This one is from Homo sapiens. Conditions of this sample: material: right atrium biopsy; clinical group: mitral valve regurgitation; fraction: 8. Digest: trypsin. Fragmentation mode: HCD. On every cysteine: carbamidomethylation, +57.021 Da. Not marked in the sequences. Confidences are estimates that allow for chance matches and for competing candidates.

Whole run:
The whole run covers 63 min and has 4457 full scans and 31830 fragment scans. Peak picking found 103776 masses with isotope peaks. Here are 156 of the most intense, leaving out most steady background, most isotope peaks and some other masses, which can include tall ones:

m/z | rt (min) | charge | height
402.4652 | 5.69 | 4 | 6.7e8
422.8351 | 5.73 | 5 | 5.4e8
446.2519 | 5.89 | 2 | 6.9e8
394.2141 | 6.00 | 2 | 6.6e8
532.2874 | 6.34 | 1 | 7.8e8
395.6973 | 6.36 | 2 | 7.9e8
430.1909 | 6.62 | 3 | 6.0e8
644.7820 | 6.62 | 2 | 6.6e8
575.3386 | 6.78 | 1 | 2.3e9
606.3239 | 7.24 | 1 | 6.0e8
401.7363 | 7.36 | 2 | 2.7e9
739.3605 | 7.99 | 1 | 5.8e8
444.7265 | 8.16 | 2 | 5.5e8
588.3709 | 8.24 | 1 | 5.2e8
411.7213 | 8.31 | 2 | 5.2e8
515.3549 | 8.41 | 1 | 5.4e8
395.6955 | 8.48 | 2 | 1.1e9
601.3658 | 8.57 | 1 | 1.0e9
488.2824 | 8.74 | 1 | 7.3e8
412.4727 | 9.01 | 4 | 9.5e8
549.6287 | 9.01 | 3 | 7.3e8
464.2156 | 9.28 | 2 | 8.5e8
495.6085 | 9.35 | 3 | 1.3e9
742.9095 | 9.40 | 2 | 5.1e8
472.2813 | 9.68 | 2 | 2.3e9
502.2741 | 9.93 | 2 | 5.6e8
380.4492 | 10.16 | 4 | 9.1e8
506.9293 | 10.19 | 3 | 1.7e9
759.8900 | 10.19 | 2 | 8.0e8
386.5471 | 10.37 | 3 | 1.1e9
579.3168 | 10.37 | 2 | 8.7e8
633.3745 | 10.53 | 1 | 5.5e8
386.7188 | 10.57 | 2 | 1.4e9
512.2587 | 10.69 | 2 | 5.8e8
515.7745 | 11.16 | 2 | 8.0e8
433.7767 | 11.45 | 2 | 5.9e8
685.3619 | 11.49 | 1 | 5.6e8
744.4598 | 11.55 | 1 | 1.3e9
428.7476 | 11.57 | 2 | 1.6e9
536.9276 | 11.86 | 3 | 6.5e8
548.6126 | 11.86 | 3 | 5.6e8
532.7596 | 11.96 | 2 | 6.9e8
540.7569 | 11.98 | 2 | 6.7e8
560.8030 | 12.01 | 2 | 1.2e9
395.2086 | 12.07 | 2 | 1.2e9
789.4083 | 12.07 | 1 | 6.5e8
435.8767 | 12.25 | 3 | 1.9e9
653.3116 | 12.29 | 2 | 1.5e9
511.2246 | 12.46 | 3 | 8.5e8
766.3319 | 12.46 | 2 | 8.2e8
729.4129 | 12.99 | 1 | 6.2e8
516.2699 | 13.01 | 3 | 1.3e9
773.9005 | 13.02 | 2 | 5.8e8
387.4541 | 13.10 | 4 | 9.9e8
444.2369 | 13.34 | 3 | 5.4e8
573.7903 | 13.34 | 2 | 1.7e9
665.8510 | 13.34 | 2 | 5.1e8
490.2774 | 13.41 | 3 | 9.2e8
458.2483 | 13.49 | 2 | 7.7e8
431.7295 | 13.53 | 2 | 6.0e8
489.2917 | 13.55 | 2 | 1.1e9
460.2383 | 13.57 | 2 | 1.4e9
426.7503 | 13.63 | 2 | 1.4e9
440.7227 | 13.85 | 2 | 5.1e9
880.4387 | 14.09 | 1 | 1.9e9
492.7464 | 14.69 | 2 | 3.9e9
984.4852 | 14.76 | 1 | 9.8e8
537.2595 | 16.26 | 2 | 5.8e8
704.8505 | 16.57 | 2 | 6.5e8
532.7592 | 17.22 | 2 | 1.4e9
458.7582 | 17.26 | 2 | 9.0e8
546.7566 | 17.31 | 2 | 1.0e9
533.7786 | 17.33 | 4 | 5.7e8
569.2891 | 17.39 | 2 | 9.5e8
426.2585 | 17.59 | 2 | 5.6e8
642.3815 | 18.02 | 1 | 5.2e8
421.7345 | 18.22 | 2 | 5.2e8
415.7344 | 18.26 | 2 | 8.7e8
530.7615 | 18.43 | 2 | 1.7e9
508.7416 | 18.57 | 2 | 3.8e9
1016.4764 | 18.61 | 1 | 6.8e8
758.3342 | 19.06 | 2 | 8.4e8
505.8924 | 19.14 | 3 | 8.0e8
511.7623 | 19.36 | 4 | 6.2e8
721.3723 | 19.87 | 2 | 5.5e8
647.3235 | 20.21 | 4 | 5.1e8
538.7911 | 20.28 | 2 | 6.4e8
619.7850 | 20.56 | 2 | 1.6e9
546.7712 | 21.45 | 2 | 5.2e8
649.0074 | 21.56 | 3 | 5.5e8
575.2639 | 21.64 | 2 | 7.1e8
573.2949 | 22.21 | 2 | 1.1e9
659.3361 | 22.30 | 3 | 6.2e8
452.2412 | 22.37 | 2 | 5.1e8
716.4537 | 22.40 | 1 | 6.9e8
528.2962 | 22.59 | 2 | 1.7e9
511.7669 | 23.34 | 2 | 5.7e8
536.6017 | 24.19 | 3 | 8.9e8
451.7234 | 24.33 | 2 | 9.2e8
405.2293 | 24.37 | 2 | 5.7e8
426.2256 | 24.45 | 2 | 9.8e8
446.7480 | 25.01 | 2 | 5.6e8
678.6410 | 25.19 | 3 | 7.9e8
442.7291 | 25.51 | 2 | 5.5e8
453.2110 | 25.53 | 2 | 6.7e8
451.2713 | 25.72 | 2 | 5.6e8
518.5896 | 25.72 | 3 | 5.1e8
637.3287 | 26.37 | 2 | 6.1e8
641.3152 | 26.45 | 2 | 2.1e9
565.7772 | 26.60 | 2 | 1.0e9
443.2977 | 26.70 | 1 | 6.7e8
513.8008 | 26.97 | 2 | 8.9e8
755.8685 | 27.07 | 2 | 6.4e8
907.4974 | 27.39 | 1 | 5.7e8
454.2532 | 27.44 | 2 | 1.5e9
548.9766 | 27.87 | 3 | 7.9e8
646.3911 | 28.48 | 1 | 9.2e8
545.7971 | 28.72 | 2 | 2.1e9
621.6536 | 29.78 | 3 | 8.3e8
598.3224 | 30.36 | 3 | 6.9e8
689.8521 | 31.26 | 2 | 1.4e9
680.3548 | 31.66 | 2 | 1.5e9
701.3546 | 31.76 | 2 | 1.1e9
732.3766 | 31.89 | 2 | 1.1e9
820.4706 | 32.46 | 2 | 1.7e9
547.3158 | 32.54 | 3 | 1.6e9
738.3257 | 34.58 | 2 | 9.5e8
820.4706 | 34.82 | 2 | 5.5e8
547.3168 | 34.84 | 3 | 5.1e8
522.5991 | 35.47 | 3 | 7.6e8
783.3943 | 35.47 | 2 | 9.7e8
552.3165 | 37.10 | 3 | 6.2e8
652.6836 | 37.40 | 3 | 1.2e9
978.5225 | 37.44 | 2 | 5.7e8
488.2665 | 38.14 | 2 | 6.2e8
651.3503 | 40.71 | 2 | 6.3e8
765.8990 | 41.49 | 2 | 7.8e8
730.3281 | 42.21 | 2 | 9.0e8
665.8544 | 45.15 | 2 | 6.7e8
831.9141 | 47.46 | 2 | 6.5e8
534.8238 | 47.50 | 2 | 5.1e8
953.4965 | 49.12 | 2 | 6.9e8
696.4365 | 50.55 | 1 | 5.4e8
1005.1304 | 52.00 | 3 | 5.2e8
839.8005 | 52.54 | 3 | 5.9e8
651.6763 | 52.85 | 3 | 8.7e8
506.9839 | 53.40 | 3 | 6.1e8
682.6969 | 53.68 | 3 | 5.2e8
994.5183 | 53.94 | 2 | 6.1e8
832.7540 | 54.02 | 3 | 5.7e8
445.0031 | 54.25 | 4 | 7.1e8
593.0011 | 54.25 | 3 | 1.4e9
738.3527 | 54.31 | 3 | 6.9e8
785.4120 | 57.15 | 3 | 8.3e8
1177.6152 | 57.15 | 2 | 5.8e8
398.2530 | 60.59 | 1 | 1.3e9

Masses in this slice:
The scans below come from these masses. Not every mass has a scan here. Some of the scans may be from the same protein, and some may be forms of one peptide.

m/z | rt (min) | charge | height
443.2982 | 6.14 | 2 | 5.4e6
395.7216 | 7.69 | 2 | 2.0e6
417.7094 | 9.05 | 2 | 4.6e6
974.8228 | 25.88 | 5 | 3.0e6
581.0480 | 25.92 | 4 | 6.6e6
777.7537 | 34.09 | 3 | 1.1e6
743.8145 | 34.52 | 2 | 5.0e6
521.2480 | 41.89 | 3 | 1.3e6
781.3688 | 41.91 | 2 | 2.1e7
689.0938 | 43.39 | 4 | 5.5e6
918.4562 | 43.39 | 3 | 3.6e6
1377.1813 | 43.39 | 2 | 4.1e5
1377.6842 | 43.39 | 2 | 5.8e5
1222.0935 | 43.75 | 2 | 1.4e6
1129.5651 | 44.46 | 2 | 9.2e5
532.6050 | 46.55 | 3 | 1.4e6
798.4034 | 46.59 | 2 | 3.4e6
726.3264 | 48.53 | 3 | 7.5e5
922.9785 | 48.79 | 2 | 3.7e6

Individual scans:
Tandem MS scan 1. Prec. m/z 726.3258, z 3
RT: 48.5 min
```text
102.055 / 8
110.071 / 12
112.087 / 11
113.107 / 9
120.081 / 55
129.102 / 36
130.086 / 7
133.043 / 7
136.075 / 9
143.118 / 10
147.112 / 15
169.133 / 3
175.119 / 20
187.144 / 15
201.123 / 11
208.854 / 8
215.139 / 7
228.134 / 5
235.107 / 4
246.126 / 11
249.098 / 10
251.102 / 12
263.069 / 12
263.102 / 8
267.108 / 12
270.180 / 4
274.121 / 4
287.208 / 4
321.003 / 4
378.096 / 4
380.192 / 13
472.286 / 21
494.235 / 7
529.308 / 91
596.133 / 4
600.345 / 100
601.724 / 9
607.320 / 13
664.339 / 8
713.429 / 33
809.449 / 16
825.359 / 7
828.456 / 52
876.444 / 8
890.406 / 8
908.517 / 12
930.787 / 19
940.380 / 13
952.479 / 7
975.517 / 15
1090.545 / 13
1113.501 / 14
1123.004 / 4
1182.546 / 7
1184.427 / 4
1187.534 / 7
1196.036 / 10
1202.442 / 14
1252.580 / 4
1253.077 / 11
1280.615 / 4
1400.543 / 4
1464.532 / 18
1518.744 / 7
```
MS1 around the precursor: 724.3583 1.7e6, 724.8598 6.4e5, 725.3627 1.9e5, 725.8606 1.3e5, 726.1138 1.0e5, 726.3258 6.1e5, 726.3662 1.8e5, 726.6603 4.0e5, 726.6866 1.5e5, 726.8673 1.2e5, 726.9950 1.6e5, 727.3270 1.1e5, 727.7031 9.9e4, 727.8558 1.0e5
Ion assignments: no assignments
Top hit: none found

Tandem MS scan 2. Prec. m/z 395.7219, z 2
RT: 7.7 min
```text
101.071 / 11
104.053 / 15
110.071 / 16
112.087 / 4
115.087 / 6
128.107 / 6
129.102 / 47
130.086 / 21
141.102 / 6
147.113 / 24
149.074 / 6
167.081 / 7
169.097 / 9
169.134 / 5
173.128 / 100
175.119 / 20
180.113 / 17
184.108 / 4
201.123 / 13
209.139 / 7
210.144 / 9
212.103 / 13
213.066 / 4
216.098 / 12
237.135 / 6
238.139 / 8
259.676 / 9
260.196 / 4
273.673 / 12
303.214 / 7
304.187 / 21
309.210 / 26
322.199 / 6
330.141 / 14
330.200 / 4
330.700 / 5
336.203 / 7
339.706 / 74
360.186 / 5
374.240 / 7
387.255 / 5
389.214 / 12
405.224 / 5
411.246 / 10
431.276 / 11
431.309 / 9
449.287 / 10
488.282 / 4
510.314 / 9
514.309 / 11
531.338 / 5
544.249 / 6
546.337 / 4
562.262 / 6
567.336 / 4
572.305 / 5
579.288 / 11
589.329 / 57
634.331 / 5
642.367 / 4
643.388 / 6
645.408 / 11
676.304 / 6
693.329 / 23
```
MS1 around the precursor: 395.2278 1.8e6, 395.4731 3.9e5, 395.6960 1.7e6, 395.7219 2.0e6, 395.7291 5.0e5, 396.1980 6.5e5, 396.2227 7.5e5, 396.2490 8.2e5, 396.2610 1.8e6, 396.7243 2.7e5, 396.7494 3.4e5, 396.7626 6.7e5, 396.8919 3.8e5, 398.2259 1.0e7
Ion assignments: 175.119 -> y1, 531.338 -> y4, 330.200 -> y6++, 514.309 -> y4-NH3, 642.367 -> y6-NH3, 104.053 -> imm. M, 112.087 -> imm. R-NH3
Top hit: MAGRTVR - possible / TVSENLK - unlikely
Source protein: B-cell CLL/lymphoma 7 protein family member C (BCL7C, Q8WUZ0), if the peptide is right

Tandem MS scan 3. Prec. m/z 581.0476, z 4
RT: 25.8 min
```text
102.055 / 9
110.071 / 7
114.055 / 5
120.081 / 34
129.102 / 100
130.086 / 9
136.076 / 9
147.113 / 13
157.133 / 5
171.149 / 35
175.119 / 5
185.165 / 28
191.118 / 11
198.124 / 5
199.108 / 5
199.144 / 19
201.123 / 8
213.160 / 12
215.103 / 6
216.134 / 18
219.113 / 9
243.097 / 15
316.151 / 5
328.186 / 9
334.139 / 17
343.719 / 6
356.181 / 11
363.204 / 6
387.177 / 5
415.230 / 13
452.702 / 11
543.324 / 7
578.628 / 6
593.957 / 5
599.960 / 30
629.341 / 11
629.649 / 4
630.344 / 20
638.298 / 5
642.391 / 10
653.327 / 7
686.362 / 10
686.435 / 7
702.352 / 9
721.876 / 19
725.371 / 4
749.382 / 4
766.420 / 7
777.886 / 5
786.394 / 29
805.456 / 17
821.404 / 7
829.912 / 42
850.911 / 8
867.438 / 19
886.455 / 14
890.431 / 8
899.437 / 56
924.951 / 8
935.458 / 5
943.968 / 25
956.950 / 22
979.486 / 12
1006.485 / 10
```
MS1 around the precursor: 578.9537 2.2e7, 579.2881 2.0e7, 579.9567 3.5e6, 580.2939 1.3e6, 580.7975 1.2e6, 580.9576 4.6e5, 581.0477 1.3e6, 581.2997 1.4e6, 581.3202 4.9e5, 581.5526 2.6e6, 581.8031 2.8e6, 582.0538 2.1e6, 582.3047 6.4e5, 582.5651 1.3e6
Ion assignments: 175.119 -> y1, 686.435 -> y5, 343.719 -> y5++, 721.876 -> y12++, 786.394 -> y13++, 829.912 -> y14++, 216.134 -> b2, 777.886 -> y13-NH3++, 821.404 -> y14-NH3++, 198.124 -> b2-H2O, 199.108 -> b2-NH3, 102.055 -> imm. E
Top hit: KSSTGEASENGLEDIDRILER as its M+2 isotope - likely
Source protein: Ribosome quality control complex subunit TCF25 (TCF25, Q9BQ70), if the peptide is right

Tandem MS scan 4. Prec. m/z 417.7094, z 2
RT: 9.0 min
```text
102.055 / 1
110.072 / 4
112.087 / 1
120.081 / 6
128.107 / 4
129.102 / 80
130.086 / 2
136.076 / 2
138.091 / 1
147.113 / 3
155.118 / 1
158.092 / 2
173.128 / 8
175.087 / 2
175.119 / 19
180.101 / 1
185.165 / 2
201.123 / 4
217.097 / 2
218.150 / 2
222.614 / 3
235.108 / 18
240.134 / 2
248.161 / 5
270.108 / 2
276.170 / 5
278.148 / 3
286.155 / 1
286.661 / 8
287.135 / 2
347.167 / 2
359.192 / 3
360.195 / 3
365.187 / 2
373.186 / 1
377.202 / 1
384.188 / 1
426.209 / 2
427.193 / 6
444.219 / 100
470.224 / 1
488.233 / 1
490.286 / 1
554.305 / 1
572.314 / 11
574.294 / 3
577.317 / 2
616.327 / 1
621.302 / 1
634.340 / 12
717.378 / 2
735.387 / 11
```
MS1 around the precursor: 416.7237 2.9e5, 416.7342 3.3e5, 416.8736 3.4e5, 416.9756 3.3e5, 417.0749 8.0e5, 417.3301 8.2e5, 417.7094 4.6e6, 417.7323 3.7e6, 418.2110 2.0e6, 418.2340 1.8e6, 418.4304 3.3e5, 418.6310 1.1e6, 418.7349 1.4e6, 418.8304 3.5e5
Ion assignments: 175.119 -> y1, 347.167 -> y3, 444.219 -> y4, 222.614 -> y4++, 572.314 -> y5, 286.661 -> y5++, 360.195 -> y6++, 158.092 -> y1-NH3, 426.209 -> y4-H2O, 427.193 -> y4-NH3, 554.305 -> y5-H2O, 278.148 -> y5-NH3++, 373.186 -> b3-H2O, 235.108 -> a2, 270.108 -> int(PGD), 276.170 -> int(FK), 112.087 -> imm. R-NH3, 120.081 -> imm. F
Top hit: DFKPGDR - confident
Source protein: (E3-independent) E2 ubiquitin-conjugating enzyme (UBE2O, Q9C0C9)

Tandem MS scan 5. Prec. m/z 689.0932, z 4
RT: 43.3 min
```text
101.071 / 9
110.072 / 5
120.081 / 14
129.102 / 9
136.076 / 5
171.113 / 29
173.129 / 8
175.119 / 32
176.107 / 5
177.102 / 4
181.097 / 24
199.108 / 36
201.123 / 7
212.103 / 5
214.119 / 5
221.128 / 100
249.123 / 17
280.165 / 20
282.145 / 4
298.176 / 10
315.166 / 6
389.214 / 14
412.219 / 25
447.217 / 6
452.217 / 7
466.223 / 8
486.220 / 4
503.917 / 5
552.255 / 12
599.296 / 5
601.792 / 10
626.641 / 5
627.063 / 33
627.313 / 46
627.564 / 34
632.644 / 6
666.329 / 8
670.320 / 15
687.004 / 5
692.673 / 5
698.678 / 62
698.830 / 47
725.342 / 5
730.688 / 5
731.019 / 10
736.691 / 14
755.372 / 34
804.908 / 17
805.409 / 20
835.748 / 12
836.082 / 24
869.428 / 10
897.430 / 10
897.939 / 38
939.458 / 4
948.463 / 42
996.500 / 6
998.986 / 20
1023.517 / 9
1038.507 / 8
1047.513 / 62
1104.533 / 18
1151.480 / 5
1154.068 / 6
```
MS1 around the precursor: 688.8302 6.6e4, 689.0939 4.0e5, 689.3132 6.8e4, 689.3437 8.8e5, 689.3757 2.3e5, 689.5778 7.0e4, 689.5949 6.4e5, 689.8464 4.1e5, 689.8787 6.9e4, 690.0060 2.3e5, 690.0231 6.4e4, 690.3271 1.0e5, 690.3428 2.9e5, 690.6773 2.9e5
Ion assignments: 175.119 -> y1, 389.214 -> y3, 452.217 -> y8++, 552.255 -> y10++, 601.792 -> y11++, 670.320 -> y12++, 698.830 -> y13++, 466.223 -> y13+++, 755.372 -> y14++, 503.917 -> y14+++, 804.908 -> y15++, 869.428 -> y16++, 897.939 -> y17++, 948.463 -> y18++, 632.644 -> y18+++, 998.986 -> y19++, 666.329 -> y19+++, 1047.513 -> y20++, 698.678 -> y20+++, 1104.533 -> y21++, 736.691 -> y21+++, 1154.068 -> y22++, 835.748 -> y24+++, 627.063 -> y24++++, 249.123 -> b2, 939.458 -> y18-H2O++, 1038.507 -> y20-H2O++, 221.128 -> a2, 171.113 -> int(IG), 173.129 -> int(TV-CO), 181.097 -> int(PT-H2O), 199.108 -> int(PT), 201.123 -> int(TV), 212.103 -> int(NP), 214.119 -> int(VN), 280.165 -> int(PTV-H2O), 298.176 -> int(PTV), 315.166 -> int(TVN), 412.219 -> int(PTVN), 486.220 -> int(PTTGE), 110.072 -> imm. H, 120.081 -> imm. F, 627.313 -> y24++++ 13C, 627.564 -> y24++++ 13C2, 805.409 -> y15++ 13C, 836.082 -> y24+++ 13C
Top hit: TFPTVNPTTGEVIGHVAEGDRADVDR - confident
Source protein: Aldehyde dehydrogenase X, mitochondrial (ALDH1B1, P30837)

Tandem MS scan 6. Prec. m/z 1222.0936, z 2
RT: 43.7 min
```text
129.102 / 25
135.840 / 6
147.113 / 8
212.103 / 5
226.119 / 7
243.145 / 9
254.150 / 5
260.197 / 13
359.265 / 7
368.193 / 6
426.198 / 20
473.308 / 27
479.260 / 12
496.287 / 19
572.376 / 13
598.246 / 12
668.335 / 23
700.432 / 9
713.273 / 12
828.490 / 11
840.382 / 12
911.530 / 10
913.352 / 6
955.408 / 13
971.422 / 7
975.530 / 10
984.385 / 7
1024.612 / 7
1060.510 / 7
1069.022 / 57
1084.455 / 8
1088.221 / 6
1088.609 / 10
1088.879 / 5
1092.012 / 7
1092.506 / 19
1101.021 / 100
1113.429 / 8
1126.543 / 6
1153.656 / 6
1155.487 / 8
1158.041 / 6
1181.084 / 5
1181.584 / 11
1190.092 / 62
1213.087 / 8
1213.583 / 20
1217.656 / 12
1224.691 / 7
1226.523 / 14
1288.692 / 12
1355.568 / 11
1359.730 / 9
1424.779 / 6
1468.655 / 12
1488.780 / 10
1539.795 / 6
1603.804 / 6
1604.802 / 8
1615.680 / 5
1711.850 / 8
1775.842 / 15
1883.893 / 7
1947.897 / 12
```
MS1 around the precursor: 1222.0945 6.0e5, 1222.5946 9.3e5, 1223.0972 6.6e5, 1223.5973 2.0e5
Ion assignments: 147.113 -> y1, 260.197 -> y2, 359.265 -> y3, 473.308 -> y4, 572.376 -> y5, 700.432 -> y6, 828.490 -> y7, 975.530 -> y8, 1088.609 -> y9, 1217.656 -> y10, 1288.692 -> y11, 1359.730 -> y12, 1488.780 -> y13, 1603.804 -> y14, 1775.842 -> y16, 1947.897 -> y18, 1101.021 -> y21++, 1158.041 -> y22++, 243.145 -> b2, 496.287 -> b5, 668.335 -> b7, 840.382 -> b9, 955.408 -> b10, 1084.455 -> b11, 1155.487 -> b12, 1226.523 -> b13, 1355.568 -> b14, 1468.655 -> b15, 1615.680 -> b16, 1092.506 -> b21++, 129.102 -> y1-H2O, 911.530 -> y8-CH4SO, 1024.612 -> y9-CH4SO, 1153.656 -> y10-CH4SO, 1224.691 -> y11-CH4SO, 1424.779 -> y13-CH4SO, 1539.795 -> y14-CH4SO, 1711.850 -> y16-CH4SO, 1883.893 -> y18-CH4SO, 1069.022 -> y21-CH4SO++, 1092.012 -> y21-H2O++, 226.119 -> b2-NH3, 479.260 -> b5-NH3, 1190.092 -> parent-CH4SO++, 1213.087 -> parent-H2O++, 1213.583 -> parent-NH3++, 212.103 -> int(NP), 254.150 -> int(PGV), 368.193 -> int(NPGV), 426.198 -> int(PGVGN[Deamidated]), 1604.802 -> y14 13C
Top hit: KNPGVGN[Deamidated]GDDEAAELM[Oxidation]QQVNVLK - confident
Source protein: Microtubule-associated protein RP/EB family member 1 (MAPRE1, Q15691)

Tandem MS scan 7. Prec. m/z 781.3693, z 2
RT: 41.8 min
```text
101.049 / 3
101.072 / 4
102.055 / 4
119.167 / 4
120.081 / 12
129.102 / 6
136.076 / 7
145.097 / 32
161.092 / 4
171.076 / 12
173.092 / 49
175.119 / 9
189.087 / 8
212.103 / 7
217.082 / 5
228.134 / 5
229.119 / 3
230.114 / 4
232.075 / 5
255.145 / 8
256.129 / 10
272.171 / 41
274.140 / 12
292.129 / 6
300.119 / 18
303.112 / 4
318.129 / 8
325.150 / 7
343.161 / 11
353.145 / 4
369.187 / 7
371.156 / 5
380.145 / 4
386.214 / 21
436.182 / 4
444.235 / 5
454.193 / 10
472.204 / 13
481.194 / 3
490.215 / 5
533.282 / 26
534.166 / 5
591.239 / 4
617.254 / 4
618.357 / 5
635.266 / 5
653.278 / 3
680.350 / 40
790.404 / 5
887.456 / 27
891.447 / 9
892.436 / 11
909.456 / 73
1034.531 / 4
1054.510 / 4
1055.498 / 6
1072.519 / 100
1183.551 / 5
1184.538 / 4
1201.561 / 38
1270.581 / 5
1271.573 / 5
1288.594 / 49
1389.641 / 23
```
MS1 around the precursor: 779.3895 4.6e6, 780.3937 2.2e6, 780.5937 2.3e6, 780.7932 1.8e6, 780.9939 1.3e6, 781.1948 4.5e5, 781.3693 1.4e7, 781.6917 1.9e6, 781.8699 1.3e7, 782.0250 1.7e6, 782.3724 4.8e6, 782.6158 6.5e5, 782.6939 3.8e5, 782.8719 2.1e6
Ion assignments: 175.119 -> y1, 272.171 -> y2, 386.214 -> y3, 533.282 -> y4, 680.350 -> y5, 909.456 -> y7, 1072.519 -> y8, 1201.561 -> y9, 1288.594 -> y10, 1389.641 -> y11, 173.092 -> b2, 274.140 -> b3, 490.215 -> b5, 653.278 -> b6, 255.145 -> y2-NH3, 369.187 -> y3-NH3, 891.447 -> y7-H2O, 892.436 -> y7-NH3, 1054.510 -> y8-H2O, 1055.498 -> y8-NH3, 1183.551 -> y9-H2O, 1184.538 -> y9-NH3, 1270.581 -> y10-H2O, 1271.573 -> y10-NH3, 256.129 -> b3-H2O, 343.161 -> b4-H2O, 472.204 -> b5-H2O, 635.266 -> b6-H2O, 145.097 -> a2, 161.092 -> int(TS-CO), 171.076 -> int(TS-H2O), 189.087 -> int(TS), 212.103 -> int(NP), 217.082 -> int(SE), 230.114 -> int(QT), 292.129 -> int(YQ), 300.119 -> int(TSE-H2O), 318.129 -> int(TSE), 380.145 -> int(SEY), 481.194 -> int(TSEY), 101.072 -> imm. Q, 102.055 -> imm. E, 120.081 -> imm. F, 136.076 -> imm. Y
Top hit: TATSEYQTFFNPR - confident
Source protein: Prothrombin (F2, P00734)

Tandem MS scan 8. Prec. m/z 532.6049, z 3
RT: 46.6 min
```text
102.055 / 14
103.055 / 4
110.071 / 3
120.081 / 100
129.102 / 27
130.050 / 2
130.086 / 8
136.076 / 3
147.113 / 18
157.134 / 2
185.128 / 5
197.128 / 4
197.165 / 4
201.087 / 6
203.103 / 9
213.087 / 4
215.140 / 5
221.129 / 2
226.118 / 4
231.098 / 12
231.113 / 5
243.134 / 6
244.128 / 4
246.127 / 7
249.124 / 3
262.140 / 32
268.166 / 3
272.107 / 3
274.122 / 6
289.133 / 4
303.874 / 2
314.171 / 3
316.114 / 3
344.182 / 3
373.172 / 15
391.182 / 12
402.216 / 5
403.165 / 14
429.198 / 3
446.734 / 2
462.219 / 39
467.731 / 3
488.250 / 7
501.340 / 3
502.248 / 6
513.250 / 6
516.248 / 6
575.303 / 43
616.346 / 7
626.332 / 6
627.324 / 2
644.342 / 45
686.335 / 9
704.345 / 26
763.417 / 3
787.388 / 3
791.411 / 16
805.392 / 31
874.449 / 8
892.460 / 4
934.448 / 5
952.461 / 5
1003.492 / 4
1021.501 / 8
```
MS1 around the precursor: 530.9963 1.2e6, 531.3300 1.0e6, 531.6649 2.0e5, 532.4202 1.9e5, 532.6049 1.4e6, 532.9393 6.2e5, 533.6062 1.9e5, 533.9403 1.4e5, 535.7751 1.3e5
Ion assignments: 147.113 -> y1, 262.140 -> y2, 391.182 -> y3, 462.219 -> y4, 575.303 -> y5, 704.345 -> y6, 805.392 -> y7, 952.461 -> y8, 289.133 -> b2, 402.216 -> b3, 644.342 -> b5, 791.411 -> b6, 892.460 -> b7, 446.734 -> b7++, 1021.501 -> b8, 129.102 -> y1-H2O, 130.086 -> y1-NH3, 244.128 -> y2-H2O, 373.172 -> y3-H2O, 686.335 -> y6-H2O, 787.388 -> y7-H2O, 934.448 -> y8-H2O, 467.731 -> y8-H2O++, 272.107 -> b2-NH3, 513.250 -> b4-H2O, 626.332 -> b5-H2O, 874.449 -> b7-H2O, 1003.492 -> b8-H2O, 502.248 -> b8-H2O++, 616.346 -> a5, 763.417 -> a6, 157.134 -> int(LA-CO), 185.128 -> int(LA), 201.087 -> int(AE), 203.103 -> int(TE-CO), 213.087 -> int(TE-H2O), 215.140 -> int(LE-CO), 221.129 -> int(FT-CO), 231.098 -> int(TE), 231.113 -> int(FT-H2O), 243.134 -> int(LE), 246.127 -> int(CL-CO), 249.124 -> int(FT), 274.122 -> int(CL), 314.171 -> int(ELA), 316.114 -> int(AED), 344.182 -> int(TEL), 403.165 -> int(CLE), 429.198 -> int(LAED), 516.248 -> int(CLEL), 102.055 -> imm. E, 120.081 -> imm. F
Top hit: KCLELFTELAEDK - confident
Source protein: Heat shock protein HSP 90-alpha (HSP90AA1, P07900)

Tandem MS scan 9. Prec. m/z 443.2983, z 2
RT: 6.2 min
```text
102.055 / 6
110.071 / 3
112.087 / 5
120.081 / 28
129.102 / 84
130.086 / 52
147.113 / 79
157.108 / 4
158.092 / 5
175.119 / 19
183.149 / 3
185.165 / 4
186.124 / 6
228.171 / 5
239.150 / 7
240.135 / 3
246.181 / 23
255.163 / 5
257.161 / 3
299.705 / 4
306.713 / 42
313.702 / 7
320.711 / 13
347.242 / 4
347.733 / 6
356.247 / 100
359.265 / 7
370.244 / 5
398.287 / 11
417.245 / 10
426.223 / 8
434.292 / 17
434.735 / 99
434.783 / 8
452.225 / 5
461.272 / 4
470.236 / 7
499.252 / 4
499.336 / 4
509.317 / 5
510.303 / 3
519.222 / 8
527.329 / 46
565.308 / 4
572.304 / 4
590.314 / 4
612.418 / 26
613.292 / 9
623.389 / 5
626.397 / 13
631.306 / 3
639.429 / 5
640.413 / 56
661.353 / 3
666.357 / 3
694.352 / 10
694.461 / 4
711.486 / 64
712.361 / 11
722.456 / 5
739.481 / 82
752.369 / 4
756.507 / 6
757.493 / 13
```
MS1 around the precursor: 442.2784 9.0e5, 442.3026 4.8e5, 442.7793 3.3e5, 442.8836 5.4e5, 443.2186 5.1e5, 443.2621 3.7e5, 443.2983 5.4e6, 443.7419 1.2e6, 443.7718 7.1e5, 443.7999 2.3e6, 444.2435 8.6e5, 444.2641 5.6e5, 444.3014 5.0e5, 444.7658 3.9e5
Ion assignments: 147.113 -> y1, 246.181 -> y2, 359.265 -> y3, 398.287 -> b3, 527.329 -> b4, 640.413 -> b5, 320.711 -> b5++, 739.481 -> b6, 370.244 -> b6++, 129.102 -> y1-H2O, 130.086 -> y1-NH3, 228.171 -> y2-H2O, 509.317 -> b4-H2O, 510.303 -> b4-NH3, 255.163 -> b4-H2O++, 623.389 -> b5-NH3, 722.456 -> b6-NH3, 499.336 -> a4, 612.418 -> a5, 711.486 -> a6, 434.292 -> parent-H2O++, 434.783 -> parent-NH3++, 102.055 -> imm. E, 112.087 -> imm. R-NH3
Top hit: RIKEIVK - probable
Source protein: Heat shock protein HSP 90-alpha (HSP90AA1, P07900) (or a close relative)

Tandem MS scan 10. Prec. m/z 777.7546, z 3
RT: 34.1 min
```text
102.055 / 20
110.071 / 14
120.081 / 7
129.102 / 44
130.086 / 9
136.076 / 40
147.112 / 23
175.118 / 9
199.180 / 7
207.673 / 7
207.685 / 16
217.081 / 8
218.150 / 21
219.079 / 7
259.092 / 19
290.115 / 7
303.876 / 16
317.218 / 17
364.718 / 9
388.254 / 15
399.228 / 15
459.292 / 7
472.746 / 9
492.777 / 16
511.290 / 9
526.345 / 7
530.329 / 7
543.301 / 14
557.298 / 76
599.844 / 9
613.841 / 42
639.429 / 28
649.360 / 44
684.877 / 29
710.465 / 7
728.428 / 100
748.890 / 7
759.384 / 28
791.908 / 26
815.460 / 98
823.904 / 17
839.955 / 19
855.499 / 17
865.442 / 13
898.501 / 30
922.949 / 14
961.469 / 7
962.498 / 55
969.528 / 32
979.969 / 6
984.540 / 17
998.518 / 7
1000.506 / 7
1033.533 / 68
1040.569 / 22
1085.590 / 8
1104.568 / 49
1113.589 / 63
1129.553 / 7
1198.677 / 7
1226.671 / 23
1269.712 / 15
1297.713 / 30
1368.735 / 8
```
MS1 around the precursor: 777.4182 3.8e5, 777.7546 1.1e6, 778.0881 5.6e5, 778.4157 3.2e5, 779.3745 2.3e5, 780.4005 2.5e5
Ion assignments: 147.112 -> y1, 218.150 -> y2, 317.218 -> y3, 388.254 -> y4, 459.292 -> y5, 530.329 -> y6, 728.428 -> y8, 364.718 -> y8++, 815.460 -> y9, 962.498 -> y10, 1033.533 -> y11, 1104.568 -> y12, 526.345 -> b5, 639.429 -> b6, 855.499 -> b8, 984.540 -> b9, 492.777 -> b9++, 1113.589 -> b10, 557.298 -> b10++, 1226.671 -> b11, 613.841 -> b11++, 1297.713 -> b12, 649.360 -> b12++, 1368.735 -> b13, 684.877 -> b13++, 129.102 -> y1-H2O, 130.086 -> y1-NH3, 399.228 -> y9-H2O++, 898.501 -> y10-CH4SO, 472.746 -> y10-H2O++, 969.528 -> y11-CH4SO, 1040.569 -> y12-CH4SO, 998.518 -> b20-H2O++, 1085.590 -> a10, 1198.677 -> a11, 1269.712 -> a12, 217.081 -> int(SE), 219.079 -> int(AM[Oxidation]), 259.092 -> int(EE), 290.115 -> int(AAM[Oxidation]), 511.290 -> int(PTAAAV), 102.055 -> imm. E
Top hit: RKGAILSEEELAAM[Oxidation]SPTAAAVAK as its M+1 isotope - confident
Source protein: Nucleoprotein TPR (TPR, P12270)

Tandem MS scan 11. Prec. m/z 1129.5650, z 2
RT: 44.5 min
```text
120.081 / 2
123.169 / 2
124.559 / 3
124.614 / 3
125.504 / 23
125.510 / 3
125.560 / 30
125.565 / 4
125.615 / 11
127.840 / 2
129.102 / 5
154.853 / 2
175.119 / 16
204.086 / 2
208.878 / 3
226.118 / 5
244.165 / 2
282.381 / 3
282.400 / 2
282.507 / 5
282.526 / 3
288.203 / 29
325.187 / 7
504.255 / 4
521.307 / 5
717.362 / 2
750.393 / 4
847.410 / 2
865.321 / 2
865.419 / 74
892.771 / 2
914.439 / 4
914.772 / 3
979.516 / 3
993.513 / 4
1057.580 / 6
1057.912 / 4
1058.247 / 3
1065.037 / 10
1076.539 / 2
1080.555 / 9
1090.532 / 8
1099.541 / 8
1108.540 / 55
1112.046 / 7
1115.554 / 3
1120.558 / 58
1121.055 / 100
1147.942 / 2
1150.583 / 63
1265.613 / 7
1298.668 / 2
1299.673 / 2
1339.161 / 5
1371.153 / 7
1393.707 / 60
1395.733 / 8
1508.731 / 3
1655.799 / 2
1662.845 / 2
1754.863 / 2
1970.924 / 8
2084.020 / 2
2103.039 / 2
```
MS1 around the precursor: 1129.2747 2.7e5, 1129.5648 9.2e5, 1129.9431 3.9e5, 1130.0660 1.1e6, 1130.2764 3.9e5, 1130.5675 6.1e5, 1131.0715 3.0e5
Ion assignments: 175.119 -> y1, 288.203 -> y2, 979.516 -> y9, 1150.583 -> y11, 1265.613 -> y12, 1393.707 -> y13, 1508.731 -> y14, 1655.799 -> y15, 1754.863 -> y16, 1065.037 -> y19++, 504.255 -> b4, 750.393 -> b6, 865.419 -> b7, 993.513 -> b8, 1108.540 -> b9, 1970.924 -> b18, 2084.020 -> b19, 1076.539 -> y10-NH3, 847.410 -> b7-H2O, 1090.532 -> b9-H2O, 1120.558 -> parent-H2O++, 1121.055 -> parent-NH3++, 120.081 -> imm. F
Top hit: EAFRVFDKDGNGYISAAELR - confident
Source protein: Calmodulin-1 (CALM1, P0DP23)

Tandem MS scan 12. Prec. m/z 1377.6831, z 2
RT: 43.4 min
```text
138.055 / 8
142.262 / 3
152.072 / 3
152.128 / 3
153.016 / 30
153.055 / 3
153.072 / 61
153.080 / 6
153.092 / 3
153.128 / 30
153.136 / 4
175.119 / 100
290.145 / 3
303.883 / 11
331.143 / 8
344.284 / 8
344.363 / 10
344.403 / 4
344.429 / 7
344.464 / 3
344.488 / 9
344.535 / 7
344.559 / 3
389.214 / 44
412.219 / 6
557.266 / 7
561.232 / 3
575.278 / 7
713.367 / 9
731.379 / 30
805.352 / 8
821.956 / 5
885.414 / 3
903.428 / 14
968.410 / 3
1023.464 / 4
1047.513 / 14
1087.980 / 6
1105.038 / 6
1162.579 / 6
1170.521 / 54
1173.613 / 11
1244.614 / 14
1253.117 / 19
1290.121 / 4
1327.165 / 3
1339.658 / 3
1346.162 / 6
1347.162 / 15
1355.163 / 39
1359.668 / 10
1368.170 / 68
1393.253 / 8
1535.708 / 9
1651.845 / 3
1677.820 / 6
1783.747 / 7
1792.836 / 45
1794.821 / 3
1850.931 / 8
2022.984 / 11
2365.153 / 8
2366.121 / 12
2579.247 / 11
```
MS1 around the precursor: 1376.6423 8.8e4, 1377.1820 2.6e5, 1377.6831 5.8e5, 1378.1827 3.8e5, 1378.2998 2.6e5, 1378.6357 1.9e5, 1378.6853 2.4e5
Ion assignments: 175.119 -> y1, 290.145 -> y2, 389.214 -> y3, 575.278 -> y5, 731.379 -> y6, 903.428 -> y8, 1047.513 -> y20++, 1253.117 -> y24++, 1244.614 -> b12, 1850.931 -> b18, 2022.984 -> b20, 2365.153 -> b23, 2579.247 -> b25, 1290.121 -> b25++, 557.266 -> y5-H2O, 713.367 -> y6-H2O, 885.414 -> y8-H2O, 1368.170 -> parent-H2O++, 412.219 -> int(PTVN)
Top hit: TFPTVNPTTGEVIGHVAEGDRADVDR as its M+1 isotope - probable
Source protein: Aldehyde dehydrogenase X, mitochondrial (ALDH1B1, P30837)

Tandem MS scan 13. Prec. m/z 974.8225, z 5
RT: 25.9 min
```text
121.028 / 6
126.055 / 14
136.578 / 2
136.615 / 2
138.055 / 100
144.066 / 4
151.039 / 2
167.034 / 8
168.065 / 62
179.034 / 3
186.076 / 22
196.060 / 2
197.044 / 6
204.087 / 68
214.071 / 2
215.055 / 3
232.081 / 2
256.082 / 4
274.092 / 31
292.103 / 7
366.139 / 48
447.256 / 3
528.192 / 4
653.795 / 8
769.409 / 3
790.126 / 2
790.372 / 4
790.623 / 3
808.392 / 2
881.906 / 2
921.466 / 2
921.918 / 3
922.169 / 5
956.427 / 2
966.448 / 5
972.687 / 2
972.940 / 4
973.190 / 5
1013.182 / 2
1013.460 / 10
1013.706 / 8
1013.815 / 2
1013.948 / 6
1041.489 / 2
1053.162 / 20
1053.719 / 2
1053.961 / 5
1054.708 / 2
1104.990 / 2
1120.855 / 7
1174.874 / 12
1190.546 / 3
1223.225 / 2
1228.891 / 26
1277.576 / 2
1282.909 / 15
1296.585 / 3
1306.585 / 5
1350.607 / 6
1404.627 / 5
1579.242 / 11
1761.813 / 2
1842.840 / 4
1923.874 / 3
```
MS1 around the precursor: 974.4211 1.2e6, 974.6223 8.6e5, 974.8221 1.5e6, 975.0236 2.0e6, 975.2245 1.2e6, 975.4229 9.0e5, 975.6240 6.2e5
Ion assignments: no assignments
Top hit: unassigned

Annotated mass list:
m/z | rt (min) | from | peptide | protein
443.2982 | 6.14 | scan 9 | RIKEIVK | HSP90AA1 (or a close relative)
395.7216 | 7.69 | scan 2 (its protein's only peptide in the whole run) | MAGRTVR (only a guess) | BCL7C, if the peptide is right (rests on one peptide)
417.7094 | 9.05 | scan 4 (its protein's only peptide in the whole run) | DFKPGDR | UBE2O (rests on one peptide)
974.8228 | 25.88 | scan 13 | no label | -
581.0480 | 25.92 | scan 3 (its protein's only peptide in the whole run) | KSSTGEASENGLEDIDRILER as its M+2 isotope (uncertain) | TCF25, if the peptide is right (rests on one peptide)
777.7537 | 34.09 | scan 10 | RKGAILSEEELAAM[Oxidation]SPTAAAVAK as its M+1 isotope | TPR
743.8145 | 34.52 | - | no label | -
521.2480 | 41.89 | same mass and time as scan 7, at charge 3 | TATSEYQTFFNPR | F2
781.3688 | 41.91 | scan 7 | TATSEYQTFFNPR | F2
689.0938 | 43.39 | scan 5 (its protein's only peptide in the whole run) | TFPTVNPTTGEVIGHVAEGDRADVDR | ALDH1B1 (rests on one peptide)
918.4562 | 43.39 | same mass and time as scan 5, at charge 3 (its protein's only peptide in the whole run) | TFPTVNPTTGEVIGHVAEGDRADVDR | ALDH1B1 (rests on one peptide)
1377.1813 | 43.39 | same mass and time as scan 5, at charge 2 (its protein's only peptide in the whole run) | TFPTVNPTTGEVIGHVAEGDRADVDR | ALDH1B1 (rests on one peptide)
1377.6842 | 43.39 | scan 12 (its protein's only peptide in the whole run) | TFPTVNPTTGEVIGHVAEGDRADVDR as its M+1 isotope | ALDH1B1 (rests on one peptide)
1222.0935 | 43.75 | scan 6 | KNPGVGN[Deamidated]GDDEAAELM[Oxidation]QQVNVLK | MAPRE1
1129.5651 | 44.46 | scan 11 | EAFRVFDKDGNGYISAAELR | CALM1
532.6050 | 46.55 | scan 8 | KCLELFTELAEDK | HSP90AA1
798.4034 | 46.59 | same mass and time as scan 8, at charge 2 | KCLELFTELAEDK | HSP90AA1
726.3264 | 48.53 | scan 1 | no label | -
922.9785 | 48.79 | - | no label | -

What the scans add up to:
- Scans 8 and 9: 2 peptides of Heat shock protein HSP 90-alpha (HSP90AA1, P07900). These scans cover residues 202-208 and 419-431 of its 732 residues. 1 of the peptides could also come from a close relative.